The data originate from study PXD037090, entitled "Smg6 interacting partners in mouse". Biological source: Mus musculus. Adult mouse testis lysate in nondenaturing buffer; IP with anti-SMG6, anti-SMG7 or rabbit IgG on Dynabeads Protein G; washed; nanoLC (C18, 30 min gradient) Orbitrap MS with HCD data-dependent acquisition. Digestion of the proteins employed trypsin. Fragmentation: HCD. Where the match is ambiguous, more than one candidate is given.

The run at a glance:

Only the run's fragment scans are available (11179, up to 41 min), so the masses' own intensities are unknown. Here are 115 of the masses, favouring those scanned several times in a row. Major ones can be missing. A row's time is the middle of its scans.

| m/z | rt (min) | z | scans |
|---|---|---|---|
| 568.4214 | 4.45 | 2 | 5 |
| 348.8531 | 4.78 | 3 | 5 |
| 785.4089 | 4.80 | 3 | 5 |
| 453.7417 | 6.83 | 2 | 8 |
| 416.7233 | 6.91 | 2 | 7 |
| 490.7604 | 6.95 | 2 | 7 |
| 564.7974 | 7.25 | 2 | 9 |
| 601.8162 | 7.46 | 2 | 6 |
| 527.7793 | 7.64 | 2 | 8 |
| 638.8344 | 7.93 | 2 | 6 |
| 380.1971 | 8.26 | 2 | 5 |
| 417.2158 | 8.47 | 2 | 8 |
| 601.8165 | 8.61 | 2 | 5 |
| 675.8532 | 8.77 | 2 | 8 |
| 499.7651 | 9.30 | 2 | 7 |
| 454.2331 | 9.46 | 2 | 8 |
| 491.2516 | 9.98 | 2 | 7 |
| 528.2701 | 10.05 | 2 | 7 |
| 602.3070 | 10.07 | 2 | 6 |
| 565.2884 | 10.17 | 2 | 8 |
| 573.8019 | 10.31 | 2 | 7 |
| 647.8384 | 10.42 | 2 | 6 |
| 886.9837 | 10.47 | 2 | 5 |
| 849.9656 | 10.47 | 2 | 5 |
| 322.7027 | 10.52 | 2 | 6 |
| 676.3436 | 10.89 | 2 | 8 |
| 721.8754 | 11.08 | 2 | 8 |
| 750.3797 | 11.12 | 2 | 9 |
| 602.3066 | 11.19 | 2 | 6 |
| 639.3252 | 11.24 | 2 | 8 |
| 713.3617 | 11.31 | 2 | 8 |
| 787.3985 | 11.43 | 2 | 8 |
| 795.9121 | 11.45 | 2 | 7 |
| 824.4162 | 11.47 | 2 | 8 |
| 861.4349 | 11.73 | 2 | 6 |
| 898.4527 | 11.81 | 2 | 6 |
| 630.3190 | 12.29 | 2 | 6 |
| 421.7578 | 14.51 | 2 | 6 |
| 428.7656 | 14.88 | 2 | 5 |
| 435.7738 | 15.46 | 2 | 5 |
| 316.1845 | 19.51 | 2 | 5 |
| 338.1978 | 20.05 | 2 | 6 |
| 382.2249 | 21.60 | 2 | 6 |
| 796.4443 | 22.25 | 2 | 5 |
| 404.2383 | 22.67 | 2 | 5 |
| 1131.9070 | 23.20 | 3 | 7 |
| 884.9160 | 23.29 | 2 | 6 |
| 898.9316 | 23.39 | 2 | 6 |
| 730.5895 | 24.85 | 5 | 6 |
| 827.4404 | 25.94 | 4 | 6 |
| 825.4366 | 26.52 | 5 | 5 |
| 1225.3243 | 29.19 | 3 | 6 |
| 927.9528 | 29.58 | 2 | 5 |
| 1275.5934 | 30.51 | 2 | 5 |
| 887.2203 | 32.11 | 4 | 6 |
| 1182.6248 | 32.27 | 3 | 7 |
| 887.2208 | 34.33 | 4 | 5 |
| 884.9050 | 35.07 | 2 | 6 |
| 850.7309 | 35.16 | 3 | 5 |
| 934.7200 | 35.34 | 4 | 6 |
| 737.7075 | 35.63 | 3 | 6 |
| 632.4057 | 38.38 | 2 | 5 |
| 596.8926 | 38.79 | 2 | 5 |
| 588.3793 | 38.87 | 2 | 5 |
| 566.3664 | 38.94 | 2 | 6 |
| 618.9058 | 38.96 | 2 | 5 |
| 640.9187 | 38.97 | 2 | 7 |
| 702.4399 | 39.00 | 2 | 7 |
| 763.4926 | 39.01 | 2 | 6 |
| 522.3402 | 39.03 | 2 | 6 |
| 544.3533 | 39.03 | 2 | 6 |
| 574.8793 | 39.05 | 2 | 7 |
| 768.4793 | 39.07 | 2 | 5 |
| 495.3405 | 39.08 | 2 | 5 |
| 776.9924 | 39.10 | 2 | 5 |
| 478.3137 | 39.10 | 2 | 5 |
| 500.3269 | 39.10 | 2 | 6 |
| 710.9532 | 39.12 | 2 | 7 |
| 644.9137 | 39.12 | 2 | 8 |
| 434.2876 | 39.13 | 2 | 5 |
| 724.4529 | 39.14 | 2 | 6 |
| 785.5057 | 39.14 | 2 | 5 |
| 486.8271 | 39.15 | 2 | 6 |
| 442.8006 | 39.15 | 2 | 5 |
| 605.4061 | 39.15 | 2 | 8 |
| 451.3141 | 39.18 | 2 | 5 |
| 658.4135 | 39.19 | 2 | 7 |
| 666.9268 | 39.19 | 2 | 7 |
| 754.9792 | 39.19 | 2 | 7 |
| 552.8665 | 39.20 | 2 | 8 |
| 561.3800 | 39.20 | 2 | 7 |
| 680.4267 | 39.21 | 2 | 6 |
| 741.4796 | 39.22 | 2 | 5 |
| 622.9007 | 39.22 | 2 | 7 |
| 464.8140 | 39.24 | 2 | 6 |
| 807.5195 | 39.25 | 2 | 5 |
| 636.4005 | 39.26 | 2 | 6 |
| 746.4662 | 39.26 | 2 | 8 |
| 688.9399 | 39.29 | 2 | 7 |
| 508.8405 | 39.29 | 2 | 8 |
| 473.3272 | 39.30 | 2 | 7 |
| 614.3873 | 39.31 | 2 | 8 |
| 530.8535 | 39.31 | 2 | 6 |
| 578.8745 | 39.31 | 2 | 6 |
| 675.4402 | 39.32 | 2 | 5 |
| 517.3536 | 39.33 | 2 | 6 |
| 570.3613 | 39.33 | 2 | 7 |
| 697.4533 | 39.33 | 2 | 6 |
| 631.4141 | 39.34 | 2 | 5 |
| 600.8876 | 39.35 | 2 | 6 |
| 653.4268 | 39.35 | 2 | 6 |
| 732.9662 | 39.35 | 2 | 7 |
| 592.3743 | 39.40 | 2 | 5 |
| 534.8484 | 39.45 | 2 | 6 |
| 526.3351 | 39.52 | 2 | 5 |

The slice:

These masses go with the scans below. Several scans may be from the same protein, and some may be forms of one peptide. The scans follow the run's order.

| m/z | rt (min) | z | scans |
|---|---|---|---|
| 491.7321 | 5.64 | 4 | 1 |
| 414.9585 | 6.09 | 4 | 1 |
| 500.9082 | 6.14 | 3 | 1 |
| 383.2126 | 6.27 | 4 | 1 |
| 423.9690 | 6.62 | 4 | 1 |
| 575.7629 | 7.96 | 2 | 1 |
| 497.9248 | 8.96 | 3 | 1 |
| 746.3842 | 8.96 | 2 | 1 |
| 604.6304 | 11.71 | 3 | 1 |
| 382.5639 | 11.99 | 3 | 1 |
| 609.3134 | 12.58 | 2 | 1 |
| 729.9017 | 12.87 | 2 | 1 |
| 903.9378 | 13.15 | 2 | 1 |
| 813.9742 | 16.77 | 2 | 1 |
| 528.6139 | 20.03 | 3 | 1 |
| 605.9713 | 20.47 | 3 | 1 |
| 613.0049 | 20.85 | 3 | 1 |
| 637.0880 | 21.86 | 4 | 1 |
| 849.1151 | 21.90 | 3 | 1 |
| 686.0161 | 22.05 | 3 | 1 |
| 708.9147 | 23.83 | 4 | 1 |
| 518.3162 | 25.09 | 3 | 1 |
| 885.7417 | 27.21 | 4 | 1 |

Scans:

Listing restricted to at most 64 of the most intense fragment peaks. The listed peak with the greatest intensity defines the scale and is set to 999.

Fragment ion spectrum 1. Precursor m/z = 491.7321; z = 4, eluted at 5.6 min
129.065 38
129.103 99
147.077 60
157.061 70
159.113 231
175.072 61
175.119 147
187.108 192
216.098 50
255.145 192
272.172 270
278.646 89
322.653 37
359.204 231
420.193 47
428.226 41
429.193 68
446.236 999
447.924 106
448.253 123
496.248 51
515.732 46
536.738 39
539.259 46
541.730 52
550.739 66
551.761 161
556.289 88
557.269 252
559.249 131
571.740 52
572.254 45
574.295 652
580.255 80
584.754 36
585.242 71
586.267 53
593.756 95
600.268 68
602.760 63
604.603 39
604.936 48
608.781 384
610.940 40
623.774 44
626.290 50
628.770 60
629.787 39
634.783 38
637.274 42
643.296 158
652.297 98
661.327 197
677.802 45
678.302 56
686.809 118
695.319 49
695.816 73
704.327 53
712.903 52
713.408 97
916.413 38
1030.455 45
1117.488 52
Assigned peaks: 147.08 = internal SS-CO; 157.06 = internal SS-H2O; 159.11 = a2; 175.07 = internal SS; 175.12 = y1; 187.11 = b2; 216.10 = internal SQ; 255.15 = y2-NH3; 272.17 = y2; 278.65 = y5-H2O^2+; 322.65 = y6-NH3^2+; 359.20 = y3; 428.23 = y4-H2O; 446.24 = y4; 515.73 = y10-NH3^2+; 551.76 = b10^2+; 556.29 = y5-H2O; 557.27 = y5-NH3; 574.30 = y5; 600.27 = b11-NH3^2+; 608.78 = b11^2+; 643.30 = b12-H2O^2+; 652.30 = b12^2+; 661.33 = y6; 686.81 = b13-H2O^2+; 695.82 = b13^2+; 1030.46 = y10-NH3
Best candidate: VSSDKERDGQNSSQSSPR
Match confidence: 0.99
Alternatives: none close
Source protein: F-actin-uncapping protein LRRC16A (Carmil1, Q6EDY6)

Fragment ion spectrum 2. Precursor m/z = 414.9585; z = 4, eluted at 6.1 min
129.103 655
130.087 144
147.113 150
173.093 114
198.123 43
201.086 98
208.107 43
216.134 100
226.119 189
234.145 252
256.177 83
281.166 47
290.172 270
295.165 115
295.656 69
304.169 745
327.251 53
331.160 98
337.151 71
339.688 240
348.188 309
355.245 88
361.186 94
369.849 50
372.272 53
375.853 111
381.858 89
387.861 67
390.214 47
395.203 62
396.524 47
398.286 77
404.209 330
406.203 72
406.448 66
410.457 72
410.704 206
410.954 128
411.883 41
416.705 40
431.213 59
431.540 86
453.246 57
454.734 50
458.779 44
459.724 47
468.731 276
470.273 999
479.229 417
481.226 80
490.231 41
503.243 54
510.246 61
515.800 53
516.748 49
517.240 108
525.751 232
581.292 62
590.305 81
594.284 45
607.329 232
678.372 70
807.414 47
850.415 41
Assigned peaks: 129.10 = y1-H2O; 130.09 = y1-NH3; 147.11 = y1; 173.09 = internal AE-CO; 201.09 = internal AE; 216.13 = y2-H2O; 234.15 = y2; 256.18 = b2; 295.17 = b5-H2O^2+; 295.66 = b5-NH3^2+; 304.17 = b5^2+; 327.25 = a3; 331.16 = y3-NH3; 339.69 = b6^2+; 348.19 = y3; 355.25 = b3; 361.19 = y6^2+; 395.20 = b7-H2O^2+; 396.52 = y10^3+; 404.21 = b7^2+; 410.46 = parent-H2O^4+; 410.70 = parent-NH3^4+; 410.95 = parent-NH3^4+ 13C; 416.71 = y7-H2O^2+; 453.25 = b4-NH3; 459.72 = b8-H2O^2+; 468.73 = b8^2+; 470.27 = b4; 479.23 = y4; 481.23 = y8-H2O^2+; 490.23 = y8^2+; 516.75 = b9-H2O^2+; 517.24 = b9-NH3^2+; 525.75 = b9^2+; 581.29 = b10-NH3^2+; 590.31 = b5-NH3; 594.28 = y10^2+; 607.33 = b5; 678.37 = b6; 807.41 = b7; 850.42 = y7
Best candidate: RVVDHAEENKMNSK
Match confidence: 0.99
Alternatives: none close
Source protein: Rho GTPase-activating protein 29 (Arhgap29, Q8CGF1)

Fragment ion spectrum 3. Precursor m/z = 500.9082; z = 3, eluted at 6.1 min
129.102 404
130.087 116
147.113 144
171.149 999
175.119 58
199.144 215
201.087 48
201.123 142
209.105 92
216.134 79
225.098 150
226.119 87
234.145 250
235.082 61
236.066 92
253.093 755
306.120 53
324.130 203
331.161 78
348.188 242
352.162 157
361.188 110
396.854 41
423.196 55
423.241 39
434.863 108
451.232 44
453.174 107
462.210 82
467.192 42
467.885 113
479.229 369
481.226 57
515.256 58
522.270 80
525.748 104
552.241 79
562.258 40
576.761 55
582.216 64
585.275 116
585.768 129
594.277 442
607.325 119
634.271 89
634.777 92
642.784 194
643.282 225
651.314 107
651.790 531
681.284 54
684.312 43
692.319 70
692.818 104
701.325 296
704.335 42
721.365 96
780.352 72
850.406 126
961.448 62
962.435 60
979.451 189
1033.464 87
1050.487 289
Against scan 2, this peptide measures about 156.10 Da lighter. Recurring here: scan 2's y1, y2, y3, y4, y6^2+, y7 and y10^2+. Moved by the same mass, divided by the ion's charge: scan 2's b3 to 199.14 (b2 here), b5 to 451.23 (b4 here), b5^2+ to 226.12 (b4^2+ here), b6 to 522.27 (b5 here), b7 to 651.31 (b6 here).
Assigned peaks: 129.10 = y1-H2O; 130.09 = y1-NH3; 147.11 = y1; 171.15 = a2; 199.14 = b2; 201.09 = internal AE; 209.11 = internal HA; 216.13 = y2-H2O; 225.10 = internal DH-CO; 226.12 = b4^2+; 234.15 = y2; 253.09 = internal DH; 324.13 = internal DHA; 331.16 = y3-NH3; 348.19 = y3; 352.16 = internal VDH; 361.19 = y6^2+; 423.20 = internal VDHA; 434.86 = y11^3+; 451.23 = b4; 453.17 = internal DHAE; 467.19 = internal HAEE; 467.89 = y12^3+; 479.23 = y4; 481.23 = y8-H2O^2+; 522.27 = b5; 525.75 = y9^2+; 585.28 = y10-H2O^2+; 585.77 = y10-NH3^2+; 594.28 = y10^2+; 607.33 = y5; 642.78 = y11-H2O^2+; 643.28 = y11-NH3^2+; 651.31 = b6; 651.79 = y11^2+; 692.32 = y12-H2O^2+; 692.82 = y12-NH3^2+; 701.33 = y12^2+; 704.34 = y6-NH3; 721.37 = y6; 780.35 = b7; 850.41 = y7; 961.45 = y8-H2O; 979.45 = y8; 1033.46 = y9-NH3; 1050.49 = y9
Best candidate: VVDHAEENKMNSK
Match confidence: 0.99
Alternatives: none close
Source protein: Rho GTPase-activating protein 29 (Arhgap29, Q8CGF1)

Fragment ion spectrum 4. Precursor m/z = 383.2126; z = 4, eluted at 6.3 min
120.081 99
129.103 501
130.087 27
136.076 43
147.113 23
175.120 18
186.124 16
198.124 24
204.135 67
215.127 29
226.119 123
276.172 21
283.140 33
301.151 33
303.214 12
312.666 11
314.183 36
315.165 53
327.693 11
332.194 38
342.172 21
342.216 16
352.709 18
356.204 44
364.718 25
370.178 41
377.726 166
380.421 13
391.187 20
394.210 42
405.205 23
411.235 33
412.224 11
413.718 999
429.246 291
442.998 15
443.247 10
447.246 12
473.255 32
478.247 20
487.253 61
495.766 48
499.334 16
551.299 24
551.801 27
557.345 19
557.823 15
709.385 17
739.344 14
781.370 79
Assigned peaks: -
Best candidate: no peptide assigned

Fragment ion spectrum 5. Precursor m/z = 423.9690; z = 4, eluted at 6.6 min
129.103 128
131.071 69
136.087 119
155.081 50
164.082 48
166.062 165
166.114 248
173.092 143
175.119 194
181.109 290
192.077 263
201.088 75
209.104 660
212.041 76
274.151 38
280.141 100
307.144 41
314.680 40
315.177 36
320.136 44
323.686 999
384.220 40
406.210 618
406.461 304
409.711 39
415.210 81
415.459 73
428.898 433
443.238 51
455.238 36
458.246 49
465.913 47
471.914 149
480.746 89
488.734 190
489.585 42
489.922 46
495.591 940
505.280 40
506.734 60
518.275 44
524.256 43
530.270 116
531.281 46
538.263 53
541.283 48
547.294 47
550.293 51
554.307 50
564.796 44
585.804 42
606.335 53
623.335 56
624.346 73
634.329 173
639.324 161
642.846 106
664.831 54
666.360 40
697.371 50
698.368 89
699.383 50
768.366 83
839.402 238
Assigned peaks: 166.11 = y2^2+; 173.09 = internal AE-CO; 175.12 = y1; 181.11 = a2; 201.09 = internal AE; 209.10 = b2; 274.15 = y4^2+; 280.14 = b3; 314.68 = y5-H2O^2+; 323.69 = y5^2+; 406.21 = y15^4+; 406.46 = y15^4+ 13C; 409.71 = y7^2+; 428.90 = y12^3+; 443.24 = y3-NH3; 471.91 = y13^3+; 480.75 = y9^2+; 495.59 = y14^3+; 524.26 = b11^2+; 530.27 = y4-NH3; 541.28 = y15^3+; 547.29 = y4; 585.80 = y11-NH3^2+; 634.33 = y12-NH3^2+; 642.85 = y12^2+
Best candidate: AHAEPARAAGDVSERR
Match confidence: 0.99
Alternatives: none close
Source protein: Rho GTPase-activating protein 29 (Arhgap29, Q8CGF1)

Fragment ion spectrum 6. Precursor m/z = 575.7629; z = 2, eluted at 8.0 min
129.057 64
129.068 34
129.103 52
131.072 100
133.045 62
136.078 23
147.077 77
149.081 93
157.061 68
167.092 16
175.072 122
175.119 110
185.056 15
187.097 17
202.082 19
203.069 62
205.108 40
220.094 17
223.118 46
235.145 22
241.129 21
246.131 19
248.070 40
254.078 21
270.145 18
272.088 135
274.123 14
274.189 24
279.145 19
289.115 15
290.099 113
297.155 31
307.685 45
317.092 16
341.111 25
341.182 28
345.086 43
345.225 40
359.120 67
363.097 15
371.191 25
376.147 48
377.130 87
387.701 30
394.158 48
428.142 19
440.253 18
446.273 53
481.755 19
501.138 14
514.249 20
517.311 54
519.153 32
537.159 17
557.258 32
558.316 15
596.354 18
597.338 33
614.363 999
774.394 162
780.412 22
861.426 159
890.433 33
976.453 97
Assigned peaks: 147.08 = a2; 157.06 = b2-H2O; 175.07 = b2; 175.12 = y1; 248.07 = internal SC(cam); 270.15 = internal PAT; 272.09 = b3-H2O; 274.19 = y2; 290.10 = b3; 307.69 = y6^2+; 341.18 = internal PATA; 345.09 = internal DSC(cam)-H2O; 345.23 = y3; 359.12 = b4-H2O; 363.10 = internal DSC(cam); 377.13 = b4; 387.70 = y7^2+; 440.25 = internal PATAV; 446.27 = y4; 517.31 = y5; 519.15 = b5-H2O; 537.16 = b5; 596.35 = y6-H2O; 597.34 = y6-NH3; 614.36 = y6; 774.39 = y7; 861.43 = y8; 976.45 = y9
Best candidate: SSDSC(cam)PATAVR
Match confidence: 0.99
Alternatives: none close
Source protein: Rho GTPase-activating protein 29 (Arhgap29, Q8CGF1)

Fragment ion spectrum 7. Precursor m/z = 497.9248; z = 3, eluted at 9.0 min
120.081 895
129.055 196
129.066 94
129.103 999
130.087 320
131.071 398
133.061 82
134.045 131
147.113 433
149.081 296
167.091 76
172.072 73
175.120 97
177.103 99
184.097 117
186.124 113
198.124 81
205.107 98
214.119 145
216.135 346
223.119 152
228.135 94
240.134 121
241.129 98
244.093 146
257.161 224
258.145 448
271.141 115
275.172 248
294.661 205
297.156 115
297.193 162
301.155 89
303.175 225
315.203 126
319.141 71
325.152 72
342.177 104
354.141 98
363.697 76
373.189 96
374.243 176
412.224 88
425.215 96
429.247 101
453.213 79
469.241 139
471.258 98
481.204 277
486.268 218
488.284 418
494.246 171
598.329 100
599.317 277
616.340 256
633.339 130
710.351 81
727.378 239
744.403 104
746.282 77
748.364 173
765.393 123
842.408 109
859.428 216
Assigned peaks: 120.08 = imm(F); 129.10 = y1-H2O; 130.09 = y1-NH3; 147.11 = y1; 172.07 = internal NG; 186.12 = internal VN-CO; 198.12 = b2-H2O; 214.12 = internal VN; 216.14 = b2; 228.14 = internal VQ; 244.09 = internal DQ; 257.16 = y2-H2O; 258.15 = y2-NH3; 271.14 = internal VNG; 275.17 = y2; 297.19 = b3-H2O; 315.20 = b3; 319.14 = internal NGF; 342.18 = internal QNV; 374.24 = y3; 412.22 = b4-NH3; 429.25 = b4; 469.24 = b5-NH3; 471.26 = y4-NH3; 486.27 = b5; 488.28 = y4; 599.32 = y5-NH3; 616.34 = y5; 633.34 = b6; 727.38 = y6-NH3; 744.40 = y6; 748.36 = b7; 842.41 = y7-NH3; 859.43 = y7
Best candidate: SKVNGFDQQNVQK
Match confidence: 0.99
Alternatives: none close
Source protein: Rho GTPase-activating protein 29 (Arhgap29, Q8CGF1)

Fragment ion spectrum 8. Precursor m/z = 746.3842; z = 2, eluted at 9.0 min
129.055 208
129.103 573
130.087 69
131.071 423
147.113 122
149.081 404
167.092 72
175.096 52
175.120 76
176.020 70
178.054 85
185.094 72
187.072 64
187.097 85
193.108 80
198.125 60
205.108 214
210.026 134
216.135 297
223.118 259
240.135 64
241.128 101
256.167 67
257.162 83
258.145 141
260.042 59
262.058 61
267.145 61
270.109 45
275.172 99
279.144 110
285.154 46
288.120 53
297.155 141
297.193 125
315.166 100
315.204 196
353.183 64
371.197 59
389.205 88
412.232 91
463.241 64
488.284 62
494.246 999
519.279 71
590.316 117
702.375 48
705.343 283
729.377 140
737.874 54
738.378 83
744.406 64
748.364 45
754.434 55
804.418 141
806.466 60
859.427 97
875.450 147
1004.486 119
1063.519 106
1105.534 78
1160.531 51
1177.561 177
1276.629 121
The same neutral mass as scan 7, in a different charge state and at about the same time. The peaks in common include scan 7's b2, b3, b7, y1, y2, y4, y6 and y7.
Assigned peaks: 129.10 = y1-H2O; 130.09 = y1-NH3; 147.11 = y1; 198.13 = b2-H2O; 216.14 = b2; 257.16 = y2-H2O; 258.15 = y2-NH3; 275.17 = y2; 297.19 = b3-H2O; 315.20 = b3; 488.28 = y4; 737.87 = parent-NH3^2+; 738.38 = parent-NH3^2+ 13C; 744.41 = y6; 748.36 = b7; 859.43 = y7; 1004.49 = b9; 1063.52 = y9; 1160.53 = y10-NH3; 1177.56 = y10; 1276.63 = y11
Best candidate: SKVNGFDQQNVQK
Match confidence: 0.99
Alternatives: none close
Source protein: Rho GTPase-activating protein 29 (Arhgap29, Q8CGF1)
Apparently also in the isolation window: GETTTEAVDAATAEK, 2+, precursor 747.35. Ions: 187.07 = b2; 288.12 = b3; 519.28 = y5; 590.32 = y6; 705.34 = y7; 875.45 = y9; 1105.53 = y11

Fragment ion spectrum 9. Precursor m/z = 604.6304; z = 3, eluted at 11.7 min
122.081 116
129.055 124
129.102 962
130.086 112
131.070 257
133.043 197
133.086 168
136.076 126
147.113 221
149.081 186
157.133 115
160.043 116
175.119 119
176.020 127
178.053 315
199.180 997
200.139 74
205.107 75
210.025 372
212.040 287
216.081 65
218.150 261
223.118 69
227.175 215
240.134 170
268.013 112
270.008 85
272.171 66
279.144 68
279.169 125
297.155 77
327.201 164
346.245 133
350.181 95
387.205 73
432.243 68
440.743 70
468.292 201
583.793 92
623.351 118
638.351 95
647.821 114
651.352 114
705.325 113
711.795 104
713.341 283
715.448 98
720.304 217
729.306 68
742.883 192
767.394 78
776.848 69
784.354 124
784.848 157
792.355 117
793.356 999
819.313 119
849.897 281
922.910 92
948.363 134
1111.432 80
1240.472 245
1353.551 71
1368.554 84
Assigned peaks: 129.10 = y1-H2O; 130.09 = y1-NH3; 133.04 = imm(C(cam)); 136.08 = imm(Y); 147.11 = y1; 199.18 = a2; 200.14 = y2-H2O; 218.15 = y2; 227.18 = b2; 346.25 = y3; 387.21 = b3; 583.79 = y9^2+; 638.35 = y5; 647.82 = y10^2+; 713.34 = y11^2+; 767.39 = y6; 784.35 = y12-H2O^2+; 784.85 = y12-NH3^2+; 793.36 = y12^2+; 849.90 = y13^2+
Best candidate: LLC(cam)MQRQDEYEKAK
Match confidence: 0.99
Alternatives: none close
Source protein: Rho GTPase-activating protein 29 (Arhgap29, Q8CGF1)

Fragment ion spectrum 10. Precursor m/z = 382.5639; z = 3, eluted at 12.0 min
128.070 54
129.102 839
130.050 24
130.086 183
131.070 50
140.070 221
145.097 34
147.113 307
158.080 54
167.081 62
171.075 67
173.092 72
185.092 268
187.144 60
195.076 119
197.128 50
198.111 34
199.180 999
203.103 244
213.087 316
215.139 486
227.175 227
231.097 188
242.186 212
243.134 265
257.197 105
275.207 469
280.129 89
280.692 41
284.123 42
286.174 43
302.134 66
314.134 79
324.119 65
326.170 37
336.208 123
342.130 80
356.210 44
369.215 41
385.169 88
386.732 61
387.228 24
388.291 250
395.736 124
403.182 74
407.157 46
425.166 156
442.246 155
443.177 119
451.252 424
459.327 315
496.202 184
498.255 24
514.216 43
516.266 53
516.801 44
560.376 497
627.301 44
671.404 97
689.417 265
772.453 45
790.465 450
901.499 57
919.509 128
Assigned peaks: 129.10 = y1-H2O; 130.09 = y1-NH3; 145.10 = internal TA-CO; 147.11 = y1; 173.09 = internal TA; 199.18 = a2; 203.10 = internal ET-CO; 213.09 = internal ET-H2O; 215.14 = internal LE-CO; 227.18 = b2; 231.10 = internal ET; 242.19 = internal LK; 243.13 = internal LE; 257.20 = y2-H2O; 275.21 = y2; 280.69 = y5^2+; 284.12 = internal ETA-H2O; 286.17 = internal TAL; 302.13 = internal ETA; 336.21 = y6-H2O^2+; 386.73 = y7-H2O^2+; 388.29 = y3; 395.74 = y7^2+; 403.18 = internal TETA; 451.25 = y8-H2O^2+; 459.33 = y4; 516.80 = y9^2+; 560.38 = y5; 671.40 = y6-H2O; 689.42 = y6; 772.45 = y7-H2O; 790.47 = y7; 901.50 = y8-H2O; 919.51 = y8
Best candidate: LLETETALKK
Match confidence: 0.99
Alternatives: none close
Source protein: Rho GTPase-activating protein 29 (Arhgap29, Q8CGF1)

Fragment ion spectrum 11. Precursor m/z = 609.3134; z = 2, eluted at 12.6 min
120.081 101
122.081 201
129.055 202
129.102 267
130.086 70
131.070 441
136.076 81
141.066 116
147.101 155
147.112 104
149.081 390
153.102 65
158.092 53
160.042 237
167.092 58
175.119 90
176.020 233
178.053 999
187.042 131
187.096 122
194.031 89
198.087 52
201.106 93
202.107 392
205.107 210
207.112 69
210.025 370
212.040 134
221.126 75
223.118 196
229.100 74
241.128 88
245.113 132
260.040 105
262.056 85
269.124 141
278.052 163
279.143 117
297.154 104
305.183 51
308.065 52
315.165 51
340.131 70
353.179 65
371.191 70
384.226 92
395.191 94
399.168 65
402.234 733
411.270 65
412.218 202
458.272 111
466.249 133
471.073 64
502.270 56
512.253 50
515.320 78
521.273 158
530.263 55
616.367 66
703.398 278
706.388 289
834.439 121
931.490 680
Assigned peaks: 129.10 = y1-H2O; 130.09 = y1-NH3; 141.07 = b2-H2O; 147.11 = y1; 269.12 = b3-H2O; 305.18 = y3; 384.23 = y4-H2O; 402.23 = y4; 466.25 = y9^2+; 515.32 = y5; 521.27 = y10-H2O^2+; 530.26 = internal PMSTL; 616.37 = y6; 703.40 = y7; 834.44 = y8; 931.49 = y9
Best candidate: ASQPMSTLPSAK
Match confidence: 0.99
Alternatives: none close
Source protein: Ly6/PLAUR domain-containing protein 4 (Lypd4, Q8BVP6)

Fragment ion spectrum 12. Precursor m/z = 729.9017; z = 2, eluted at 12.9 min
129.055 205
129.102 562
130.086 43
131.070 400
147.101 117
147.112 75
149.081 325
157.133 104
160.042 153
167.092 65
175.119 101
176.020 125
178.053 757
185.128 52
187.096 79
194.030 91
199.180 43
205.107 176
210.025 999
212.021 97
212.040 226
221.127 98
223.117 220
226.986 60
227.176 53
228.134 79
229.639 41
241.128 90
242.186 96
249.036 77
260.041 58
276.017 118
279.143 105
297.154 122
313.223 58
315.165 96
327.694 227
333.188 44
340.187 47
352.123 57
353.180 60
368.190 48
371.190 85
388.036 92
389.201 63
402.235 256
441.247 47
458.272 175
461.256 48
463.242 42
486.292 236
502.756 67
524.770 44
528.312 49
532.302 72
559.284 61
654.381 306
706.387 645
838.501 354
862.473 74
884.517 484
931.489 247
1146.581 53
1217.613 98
Relative to scan 11, the neutral mass is about 241.18 Da heavier. Shared peaks include scan 11's y1, y4 and y9.
Assigned peaks: 129.10 = y1-H2O; 130.09 = y1-NH3; 147.11 = y1; 242.19 = b2; 313.22 = b3; 402.24 = y4; 528.31 = b5; 931.49 = y9; 1146.58 = y11; 1217.61 = y12
Best candidate: LKASQPMSTLPSAK
Match confidence: 0.90
Alternatives: none close
Source protein: Ly6/PLAUR domain-containing protein 4 (Lypd4, Q8BVP6)

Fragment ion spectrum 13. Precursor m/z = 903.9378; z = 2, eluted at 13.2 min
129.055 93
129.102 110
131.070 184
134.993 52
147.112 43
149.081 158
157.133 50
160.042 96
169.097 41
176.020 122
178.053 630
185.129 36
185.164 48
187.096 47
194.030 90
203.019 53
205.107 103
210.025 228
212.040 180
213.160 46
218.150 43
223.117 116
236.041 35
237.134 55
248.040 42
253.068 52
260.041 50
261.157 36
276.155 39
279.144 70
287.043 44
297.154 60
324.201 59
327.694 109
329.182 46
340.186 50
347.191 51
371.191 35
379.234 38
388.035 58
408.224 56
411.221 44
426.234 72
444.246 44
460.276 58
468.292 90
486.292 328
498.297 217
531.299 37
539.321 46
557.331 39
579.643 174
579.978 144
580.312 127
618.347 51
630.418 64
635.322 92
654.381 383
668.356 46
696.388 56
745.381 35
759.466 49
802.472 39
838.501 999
Assigned peaks: 129.10 = y1-H2O; 147.11 = y1; 261.16 = y2; 531.30 = y5; 745.38 = y7
Best candidate: ATSSSELEEKVDGNVNK
Match confidence: 0.90
Alternatives: none close
Source protein: Rho GTPase-activating protein 29 (Arhgap29, Q8CGF1)

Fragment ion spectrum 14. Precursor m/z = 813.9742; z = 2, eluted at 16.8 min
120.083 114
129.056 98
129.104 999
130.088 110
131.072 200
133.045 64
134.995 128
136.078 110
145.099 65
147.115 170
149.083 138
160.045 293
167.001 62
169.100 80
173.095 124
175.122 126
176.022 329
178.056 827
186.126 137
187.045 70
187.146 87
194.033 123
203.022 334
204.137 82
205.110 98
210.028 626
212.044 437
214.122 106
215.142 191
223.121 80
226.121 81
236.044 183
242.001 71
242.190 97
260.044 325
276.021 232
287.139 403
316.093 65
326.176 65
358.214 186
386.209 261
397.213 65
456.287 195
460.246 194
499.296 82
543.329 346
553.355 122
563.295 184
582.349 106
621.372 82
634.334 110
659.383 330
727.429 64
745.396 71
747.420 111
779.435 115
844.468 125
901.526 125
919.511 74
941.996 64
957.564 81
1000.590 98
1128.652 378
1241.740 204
Assigned peaks: 129.10 = y1-H2O; 130.09 = y1-NH3; 145.10 = a2; 147.12 = y1; 173.10 = b2; 186.13 = y2-H2O; 204.14 = y2; 287.14 = b3; 358.21 = a4; 386.21 = b4; 499.30 = b5; 621.37 = y13^2+; 659.38 = y7; 901.53 = y9; 1000.59 = y10; 1128.65 = y12; 1241.74 = y13
Best candidate: TANVLGAVNKPLSSAGK
Match confidence: 0.90
Alternatives: none close
Source protein: Sister chromatid cohesion protein PDS5 homolog B (Pds5b, Q4VA53)

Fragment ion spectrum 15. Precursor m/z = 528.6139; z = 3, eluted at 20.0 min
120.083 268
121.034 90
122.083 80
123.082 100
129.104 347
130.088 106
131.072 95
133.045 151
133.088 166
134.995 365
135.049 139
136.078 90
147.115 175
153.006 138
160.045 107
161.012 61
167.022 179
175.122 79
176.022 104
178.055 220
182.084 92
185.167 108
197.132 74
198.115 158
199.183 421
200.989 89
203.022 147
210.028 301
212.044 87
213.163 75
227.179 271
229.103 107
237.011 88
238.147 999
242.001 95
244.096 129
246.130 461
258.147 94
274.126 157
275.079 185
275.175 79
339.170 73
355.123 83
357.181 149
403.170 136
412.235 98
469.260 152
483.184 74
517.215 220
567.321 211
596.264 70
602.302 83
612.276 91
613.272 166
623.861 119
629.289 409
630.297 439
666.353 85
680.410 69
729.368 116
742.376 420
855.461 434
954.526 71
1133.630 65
Assigned peaks: 129.10 = y1-H2O; 130.09 = y1-NH3; 133.05 = a1; 147.12 = y1; 246.13 = a2; 258.15 = y2-NH3; 274.13 = b2; 275.18 = y2; 339.17 = internal LEN-H2O; 355.12 = internal C(cam)GH; 357.18 = internal LEN; 403.17 = b3; 412.24 = y3; 469.26 = y4; 483.18 = internal C(cam)GHQ; 517.22 = b4; 602.30 = a5; 613.27 = b5-NH3; 629.29 = y5; 630.30 = b5; 729.37 = b6; 742.38 = y6; 855.46 = y7; 954.53 = y8
Best candidate: C(cam)LENLVIIC(cam)GHQK
Match confidence: 0.90
Alternatives: none close
Source protein: Rho GTPase-activating protein 29 (Arhgap29, Q8CGF1)

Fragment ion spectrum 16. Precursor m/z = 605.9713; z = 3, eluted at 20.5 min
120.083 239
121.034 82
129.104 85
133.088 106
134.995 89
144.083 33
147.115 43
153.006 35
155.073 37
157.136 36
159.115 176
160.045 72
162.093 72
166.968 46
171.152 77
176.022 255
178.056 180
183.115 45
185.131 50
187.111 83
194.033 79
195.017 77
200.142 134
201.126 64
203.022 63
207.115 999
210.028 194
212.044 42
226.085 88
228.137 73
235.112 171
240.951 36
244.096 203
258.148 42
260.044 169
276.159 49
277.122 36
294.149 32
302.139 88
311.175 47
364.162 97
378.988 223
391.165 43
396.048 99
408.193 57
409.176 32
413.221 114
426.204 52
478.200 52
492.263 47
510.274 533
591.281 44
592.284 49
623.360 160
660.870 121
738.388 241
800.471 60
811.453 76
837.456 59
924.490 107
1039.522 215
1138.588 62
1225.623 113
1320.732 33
Assigned peaks: 120.08 = imm(F); 129.10 = y1-H2O; 147.12 = y1; 159.12 = internal SV-CO; 183.12 = internal IS-H2O; 187.11 = internal SV; 200.14 = internal NI-CO; 201.13 = internal IS; 207.12 = a2; 226.09 = internal EN-H2O; 228.14 = internal NI; 235.11 = b2; 244.10 = internal EN; 258.15 = y2-H2O; 276.16 = y2; 277.12 = internal FE; 302.14 = internal SVD; 391.17 = internal FEN; 413.22 = y3; 478.20 = b4; 492.26 = y4-H2O; 510.27 = y4; 591.28 = b5; 623.36 = y5; 738.39 = y6; 837.46 = y7; 924.49 = y8; 1039.52 = y9; 1138.59 = y10; 1225.62 = y11
Best candidate: SFENISVDSVDLPHEK
Match confidence: 0.90
Alternatives: none close
Source protein: Rho GTPase-activating protein 29 (Arhgap29, Q8CGF1)

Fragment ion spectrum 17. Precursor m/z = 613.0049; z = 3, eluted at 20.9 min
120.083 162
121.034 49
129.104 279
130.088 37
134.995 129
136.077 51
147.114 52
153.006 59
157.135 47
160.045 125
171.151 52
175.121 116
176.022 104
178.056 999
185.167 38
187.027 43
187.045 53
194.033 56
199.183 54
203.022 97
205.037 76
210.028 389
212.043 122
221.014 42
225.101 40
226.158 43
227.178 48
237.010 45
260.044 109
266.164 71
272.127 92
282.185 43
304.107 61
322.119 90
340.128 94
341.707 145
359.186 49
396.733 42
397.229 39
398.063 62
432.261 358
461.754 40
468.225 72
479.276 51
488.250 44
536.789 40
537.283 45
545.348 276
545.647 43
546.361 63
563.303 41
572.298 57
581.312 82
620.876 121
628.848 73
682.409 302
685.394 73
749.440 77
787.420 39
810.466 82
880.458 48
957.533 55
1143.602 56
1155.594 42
Assigned peaks: 120.08 = imm(F); 175.12 = y1; 322.12 = b3-H2O; 340.13 = b3; 341.71 = y6^2+; 396.73 = y7-H2O^2+; 397.23 = y7-NH3^2+; 432.26 = y4; 468.23 = b4; 479.28 = y8^2+; 536.79 = y9^2+; 545.35 = y5; 545.65 = y14^3+; 563.30 = b5-H2O; 572.30 = y10^2+; 581.31 = b5; 628.85 = y11^2+; 682.41 = y6; 685.39 = y12^2+; 749.44 = y13^2+; 810.47 = y7; 880.46 = b8; 957.53 = y8; 1143.60 = y10; 1155.59 = b10
Best candidate: DSHKLLADFQHIGSIR
Match confidence: 0.90
Alternatives: none close
Source protein: Ly6/PLAUR domain-containing protein 4 (Lypd4, Q8BVP6)

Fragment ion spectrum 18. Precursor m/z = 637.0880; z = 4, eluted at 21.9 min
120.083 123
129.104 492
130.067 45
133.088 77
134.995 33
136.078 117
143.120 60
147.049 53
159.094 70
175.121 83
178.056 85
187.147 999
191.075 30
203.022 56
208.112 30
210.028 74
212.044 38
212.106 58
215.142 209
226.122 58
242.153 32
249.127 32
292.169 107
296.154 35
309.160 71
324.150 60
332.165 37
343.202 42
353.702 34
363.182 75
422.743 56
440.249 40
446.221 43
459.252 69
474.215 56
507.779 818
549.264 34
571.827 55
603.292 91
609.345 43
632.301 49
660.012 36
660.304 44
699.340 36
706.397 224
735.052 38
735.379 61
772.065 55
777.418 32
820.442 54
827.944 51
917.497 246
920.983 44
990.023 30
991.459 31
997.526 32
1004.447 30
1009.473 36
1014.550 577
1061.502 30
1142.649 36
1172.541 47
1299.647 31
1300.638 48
Assigned peaks: 120.08 = imm(F); 136.08 = imm(Y); 159.09 = imm(W); 175.12 = y1; 187.15 = a2; 212.11 = internal PN; 215.14 = b2; 226.12 = internal QP; 242.15 = internal LQ; 249.13 = internal TF; 292.17 = internal YK; 296.15 = internal HW-CO; 309.16 = internal PPN; 324.15 = internal HW; 343.20 = b3; 353.70 = y6^2+; 363.18 = internal PQH; 459.25 = y8^2+; 507.78 = y9^2+; 549.26 = internal PQHW; 571.83 = y10^2+; 609.35 = y5; 660.01 = y16^3+; 706.40 = y6; 735.05 = y18^3+; 777.42 = y13^2+; 820.44 = y7; 827.94 = y14^2+; 917.50 = y8; 920.98 = y15^2+; 997.53 = y9-NH3; 1014.55 = y9; 1142.65 = y10
Best candidate: TLQPQHWTTFYKPPNPTFSVR
Match confidence: 0.90
Alternatives: none close
Source protein: Rho GTPase-activating protein 29 (Arhgap29, Q8CGF1)

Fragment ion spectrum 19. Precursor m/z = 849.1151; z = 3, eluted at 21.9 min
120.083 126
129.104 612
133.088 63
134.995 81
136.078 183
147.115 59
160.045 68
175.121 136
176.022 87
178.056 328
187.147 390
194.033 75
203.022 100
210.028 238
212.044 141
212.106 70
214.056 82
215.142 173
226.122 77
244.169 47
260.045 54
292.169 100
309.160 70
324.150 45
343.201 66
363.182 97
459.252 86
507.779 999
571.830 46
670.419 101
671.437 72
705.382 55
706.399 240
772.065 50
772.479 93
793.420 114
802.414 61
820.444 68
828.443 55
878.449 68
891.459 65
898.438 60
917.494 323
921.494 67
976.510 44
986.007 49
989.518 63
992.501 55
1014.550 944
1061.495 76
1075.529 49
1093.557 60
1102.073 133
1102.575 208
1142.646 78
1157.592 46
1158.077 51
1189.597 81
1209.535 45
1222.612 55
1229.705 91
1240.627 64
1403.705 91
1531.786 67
The same neutral mass as scan 18, in a different charge state and at about the same time. The peaks in common include scan 18's y6, y7, y8, y8^2+, y9, y9^2+, y10 and y10^2+.
Assigned peaks: 120.08 = imm(F); 136.08 = imm(Y); 175.12 = y1; 187.15 = a2; 212.11 = internal PN; 215.14 = b2; 226.12 = internal QP; 292.17 = internal YK; 309.16 = internal PPN; 324.15 = internal HW; 343.20 = b3; 363.18 = internal PQH; 459.25 = y8^2+; 507.78 = y9^2+; 571.83 = y10^2+; 705.38 = b6; 706.40 = y6; 820.44 = y7; 891.46 = b7; 917.49 = y8; 989.52 = y16^2+; 992.50 = b8; 1014.55 = y9; 1093.56 = b9; 1102.07 = y18^2+; 1102.58 = y18^2+ 13C; 1142.65 = y10; 1157.59 = y19-NH3^2+; 1222.61 = b10-H2O; 1240.63 = b10; 1403.71 = b11; 1531.79 = b12
Best candidate: TLQPQHWTTFYKPPNPTFSVR
Match confidence: 0.90
Alternatives: none close
Source protein: Rho GTPase-activating protein 29 (Arhgap29, Q8CGF1)

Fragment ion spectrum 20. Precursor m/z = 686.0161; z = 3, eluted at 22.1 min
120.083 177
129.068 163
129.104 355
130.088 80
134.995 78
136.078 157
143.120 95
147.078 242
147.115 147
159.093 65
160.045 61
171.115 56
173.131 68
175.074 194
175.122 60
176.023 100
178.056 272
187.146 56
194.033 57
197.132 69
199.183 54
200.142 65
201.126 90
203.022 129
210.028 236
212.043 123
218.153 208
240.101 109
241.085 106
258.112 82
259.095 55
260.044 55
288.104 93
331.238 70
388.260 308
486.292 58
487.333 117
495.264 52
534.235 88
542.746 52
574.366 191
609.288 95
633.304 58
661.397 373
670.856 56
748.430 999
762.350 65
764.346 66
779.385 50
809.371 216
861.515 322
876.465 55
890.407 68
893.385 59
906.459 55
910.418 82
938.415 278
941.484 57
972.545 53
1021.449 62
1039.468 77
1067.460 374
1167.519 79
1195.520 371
Assigned peaks: 120.08 = imm(F); 129.10 = y1-H2O; 130.09 = y1-NH3; 143.12 = internal GL-CO; 147.08 = a2; 147.12 = y1; 171.12 = internal GL; 175.07 = b2; 200.14 = y2-H2O; 201.13 = y2-NH3; 218.15 = y2; 240.10 = internal EQ-H2O; 241.09 = internal EE-H2O; 258.11 = internal EQ; 259.10 = internal EE; 288.10 = b3-H2O; 331.24 = y3; 388.26 = y4; 487.33 = y5; 534.24 = b9^2+; 574.37 = y6; 609.29 = b5; 661.40 = y7; 748.43 = y8; 809.37 = b7; 861.52 = y9; 910.42 = a8; 938.42 = b8; 941.48 = y17^2+; 972.55 = y10-NH3; 1039.47 = a9; 1067.46 = b9; 1167.52 = a10; 1195.52 = b10
Best candidate: SSMFRAEEEQLSSSVGLAK
Match confidence: 0.90
Alternatives: none close
Source protein: Rho GTPase-activating protein 29 (Arhgap29, Q8CGF1)

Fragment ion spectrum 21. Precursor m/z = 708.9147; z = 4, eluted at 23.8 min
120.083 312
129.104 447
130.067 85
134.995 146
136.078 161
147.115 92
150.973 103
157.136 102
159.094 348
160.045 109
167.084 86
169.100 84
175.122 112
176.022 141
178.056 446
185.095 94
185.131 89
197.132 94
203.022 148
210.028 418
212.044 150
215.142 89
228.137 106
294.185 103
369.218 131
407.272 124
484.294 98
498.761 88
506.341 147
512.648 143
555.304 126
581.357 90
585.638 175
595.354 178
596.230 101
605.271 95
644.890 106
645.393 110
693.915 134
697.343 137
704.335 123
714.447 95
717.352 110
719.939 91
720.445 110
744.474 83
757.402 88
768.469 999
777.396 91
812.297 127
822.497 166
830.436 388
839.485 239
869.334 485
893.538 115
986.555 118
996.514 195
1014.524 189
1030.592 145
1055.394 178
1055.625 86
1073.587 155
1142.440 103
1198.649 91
Assigned peaks: 129.10 = y1-H2O; 147.12 = y1; 294.19 = internal VPP; 369.22 = internal ALPS; 407.27 = internal PPVL; 484.29 = y4; 498.76 = b10-H2O^2+; 506.34 = internal PPVLV; 512.65 = y14^3+; 555.30 = b11-H2O^2+; 717.35 = b7; 719.94 = y13^2+; 720.45 = y13^2+ 13C; 768.47 = y14^2+; 822.50 = y7; 830.44 = b8; 893.54 = y8; 996.51 = b10-H2O; 1014.52 = b10; 1030.59 = y9; 1198.65 = b12
Best candidate: GTEEKTALPSIAVPPVLVHAPQIHVTK
Match confidence: 0.90
Alternatives: none close
Source protein: Rho GTPase-activating protein 29 (Arhgap29, Q8CGF1)

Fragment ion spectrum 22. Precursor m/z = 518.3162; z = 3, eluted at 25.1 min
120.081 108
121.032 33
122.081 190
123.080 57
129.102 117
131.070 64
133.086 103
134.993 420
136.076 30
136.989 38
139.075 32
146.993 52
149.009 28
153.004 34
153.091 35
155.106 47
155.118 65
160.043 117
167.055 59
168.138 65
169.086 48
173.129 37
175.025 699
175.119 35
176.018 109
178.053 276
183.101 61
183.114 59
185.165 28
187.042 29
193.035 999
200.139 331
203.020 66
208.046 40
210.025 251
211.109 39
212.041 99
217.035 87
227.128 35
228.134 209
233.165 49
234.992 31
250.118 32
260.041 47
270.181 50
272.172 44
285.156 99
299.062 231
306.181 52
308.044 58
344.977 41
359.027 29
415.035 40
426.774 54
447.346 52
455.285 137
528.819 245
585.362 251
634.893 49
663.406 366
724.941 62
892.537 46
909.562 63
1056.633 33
Assigned peaks: 120.08 = imm(F); 175.12 = y1; 200.14 = a2; 211.11 = b2-NH3; 228.13 = b2; 270.18 = internal LGV; 272.17 = y2; 285.16 = b3; 426.77 = y7^2+; 455.29 = y8^2+; 528.82 = y9^2+; 585.36 = y10^2+; 634.89 = y11^2+; 663.41 = y12^2+; 892.54 = y8-NH3; 909.56 = y8; 1056.63 = y9
Best candidate: NLGVIFGPTLIRPR
Match confidence: 0.99
Alternatives: none close
Source protein: Rho GTPase-activating protein 29 (Arhgap29, Q8CGF1)

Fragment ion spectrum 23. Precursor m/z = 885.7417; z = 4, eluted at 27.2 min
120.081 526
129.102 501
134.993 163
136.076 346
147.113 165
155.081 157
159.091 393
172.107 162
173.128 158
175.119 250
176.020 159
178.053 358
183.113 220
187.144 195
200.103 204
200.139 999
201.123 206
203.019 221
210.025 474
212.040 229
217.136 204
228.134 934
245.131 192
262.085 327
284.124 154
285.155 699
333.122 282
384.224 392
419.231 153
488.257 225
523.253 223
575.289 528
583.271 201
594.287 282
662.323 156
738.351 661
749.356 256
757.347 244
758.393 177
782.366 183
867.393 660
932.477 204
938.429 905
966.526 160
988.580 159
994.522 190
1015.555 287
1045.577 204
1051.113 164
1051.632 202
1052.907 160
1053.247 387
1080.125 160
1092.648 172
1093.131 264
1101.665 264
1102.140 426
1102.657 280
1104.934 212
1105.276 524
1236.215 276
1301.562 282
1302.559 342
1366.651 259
Compared with scan 22, the neutral mass is about 1987.01 Da heavier. The peaks in common include that scan's b2, b3 and y1.
Assigned peaks: 120.08 = imm(F); 136.08 = imm(Y); 155.08 = internal GP; 172.11 = internal QA-CO; 173.13 = internal VT-CO; 175.12 = y1; 183.11 = internal VT-H2O; 200.10 = internal QA; 200.14 = a2; 201.12 = internal VT; 228.13 = b2; 285.16 = b3; 384.22 = b4; 488.26 = y4; 575.29 = y5; 738.35 = y6; 867.39 = y7; 938.43 = y8; 1051.11 = b20^2+; 1052.91 = y29^3+; 1053.25 = y29^3+ 13C; 1093.13 = b21-NH3^2+; 1104.93 = y31^3+; 1105.28 = y31^3+ 13C; 1236.22 = b24-H2O^2+
Best candidate: NLGVIFGPTLIRPRPTTAPVTISSLAEYSNQAR
Match confidence: 0.90
Alternatives: none close
Source protein: Rho GTPase-activating protein 29 (Arhgap29, Q8CGF1)

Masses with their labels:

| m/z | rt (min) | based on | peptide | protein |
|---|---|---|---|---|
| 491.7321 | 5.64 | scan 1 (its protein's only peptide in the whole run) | VSSDKERDGQNSSQSSPR | Carmil1 (rests on one peptide) |
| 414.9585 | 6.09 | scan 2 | RVVDHAEENKMNSK | Arhgap29 |
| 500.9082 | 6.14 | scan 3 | VVDHAEENKMNSK | Arhgap29 |
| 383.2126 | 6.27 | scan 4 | no label | - |
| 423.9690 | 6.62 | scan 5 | AHAEPARAAGDVSERR | Arhgap29 |
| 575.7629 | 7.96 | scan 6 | SSDSC(cam)PATAVR | Arhgap29 |
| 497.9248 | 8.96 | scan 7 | SKVNGFDQQNVQK | Arhgap29 |
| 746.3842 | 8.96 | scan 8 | SKVNGFDQQNVQK | Arhgap29 |
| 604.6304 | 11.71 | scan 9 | LLC(cam)MQRQDEYEKAK | Arhgap29 |
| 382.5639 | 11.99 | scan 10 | LLETETALKK | Arhgap29 |
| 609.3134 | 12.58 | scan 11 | ASQPMSTLPSAK | Lypd4 |
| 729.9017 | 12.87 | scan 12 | LKASQPMSTLPSAK | Lypd4 |
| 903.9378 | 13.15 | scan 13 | ATSSSELEEKVDGNVNK | Arhgap29 |
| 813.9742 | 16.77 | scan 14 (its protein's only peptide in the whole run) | TANVLGAVNKPLSSAGK | Pds5b (rests on one peptide) |
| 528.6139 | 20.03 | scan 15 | C(cam)LENLVIIC(cam)GHQK | Arhgap29 |
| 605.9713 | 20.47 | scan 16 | SFENISVDSVDLPHEK | Arhgap29 |
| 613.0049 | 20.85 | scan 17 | DSHKLLADFQHIGSIR | Lypd4 |
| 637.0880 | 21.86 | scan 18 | TLQPQHWTTFYKPPNPTFSVR | Arhgap29 |
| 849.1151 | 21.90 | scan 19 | TLQPQHWTTFYKPPNPTFSVR | Arhgap29 |
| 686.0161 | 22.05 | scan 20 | SSMFRAEEEQLSSSVGLAK | Arhgap29 |
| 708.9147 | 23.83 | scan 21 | GTEEKTALPSIAVPPVLVHAPQIHVTK | Arhgap29 |
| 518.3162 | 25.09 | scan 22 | NLGVIFGPTLIRPR | Arhgap29 |
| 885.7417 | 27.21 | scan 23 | NLGVIFGPTLIRPRPTTAPVTISSLAEYSNQAR | Arhgap29 |

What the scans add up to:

- Scans 2, 3, 5, 6, 7, 8, 9, 10, 13, 15, 16, 18, 19, 20, 21, 22 and 23: 15 peptides of Rho GTPase-activating protein 29 (Arhgap29, Q8CGF1). These scans cover residues 171-186, 318-327, 330-362, 469-485, 651-663, 829-875, 1077-1089, 1132-1158 and 1162-1209 of its 1266 residues.
- Scans 11, 12 and 17: 3 peptides of Ly6/PLAUR domain-containing protein 4 (Lypd4, Q8BVP6). These scans cover residues 127-140 and 194-209 of its 246 residues.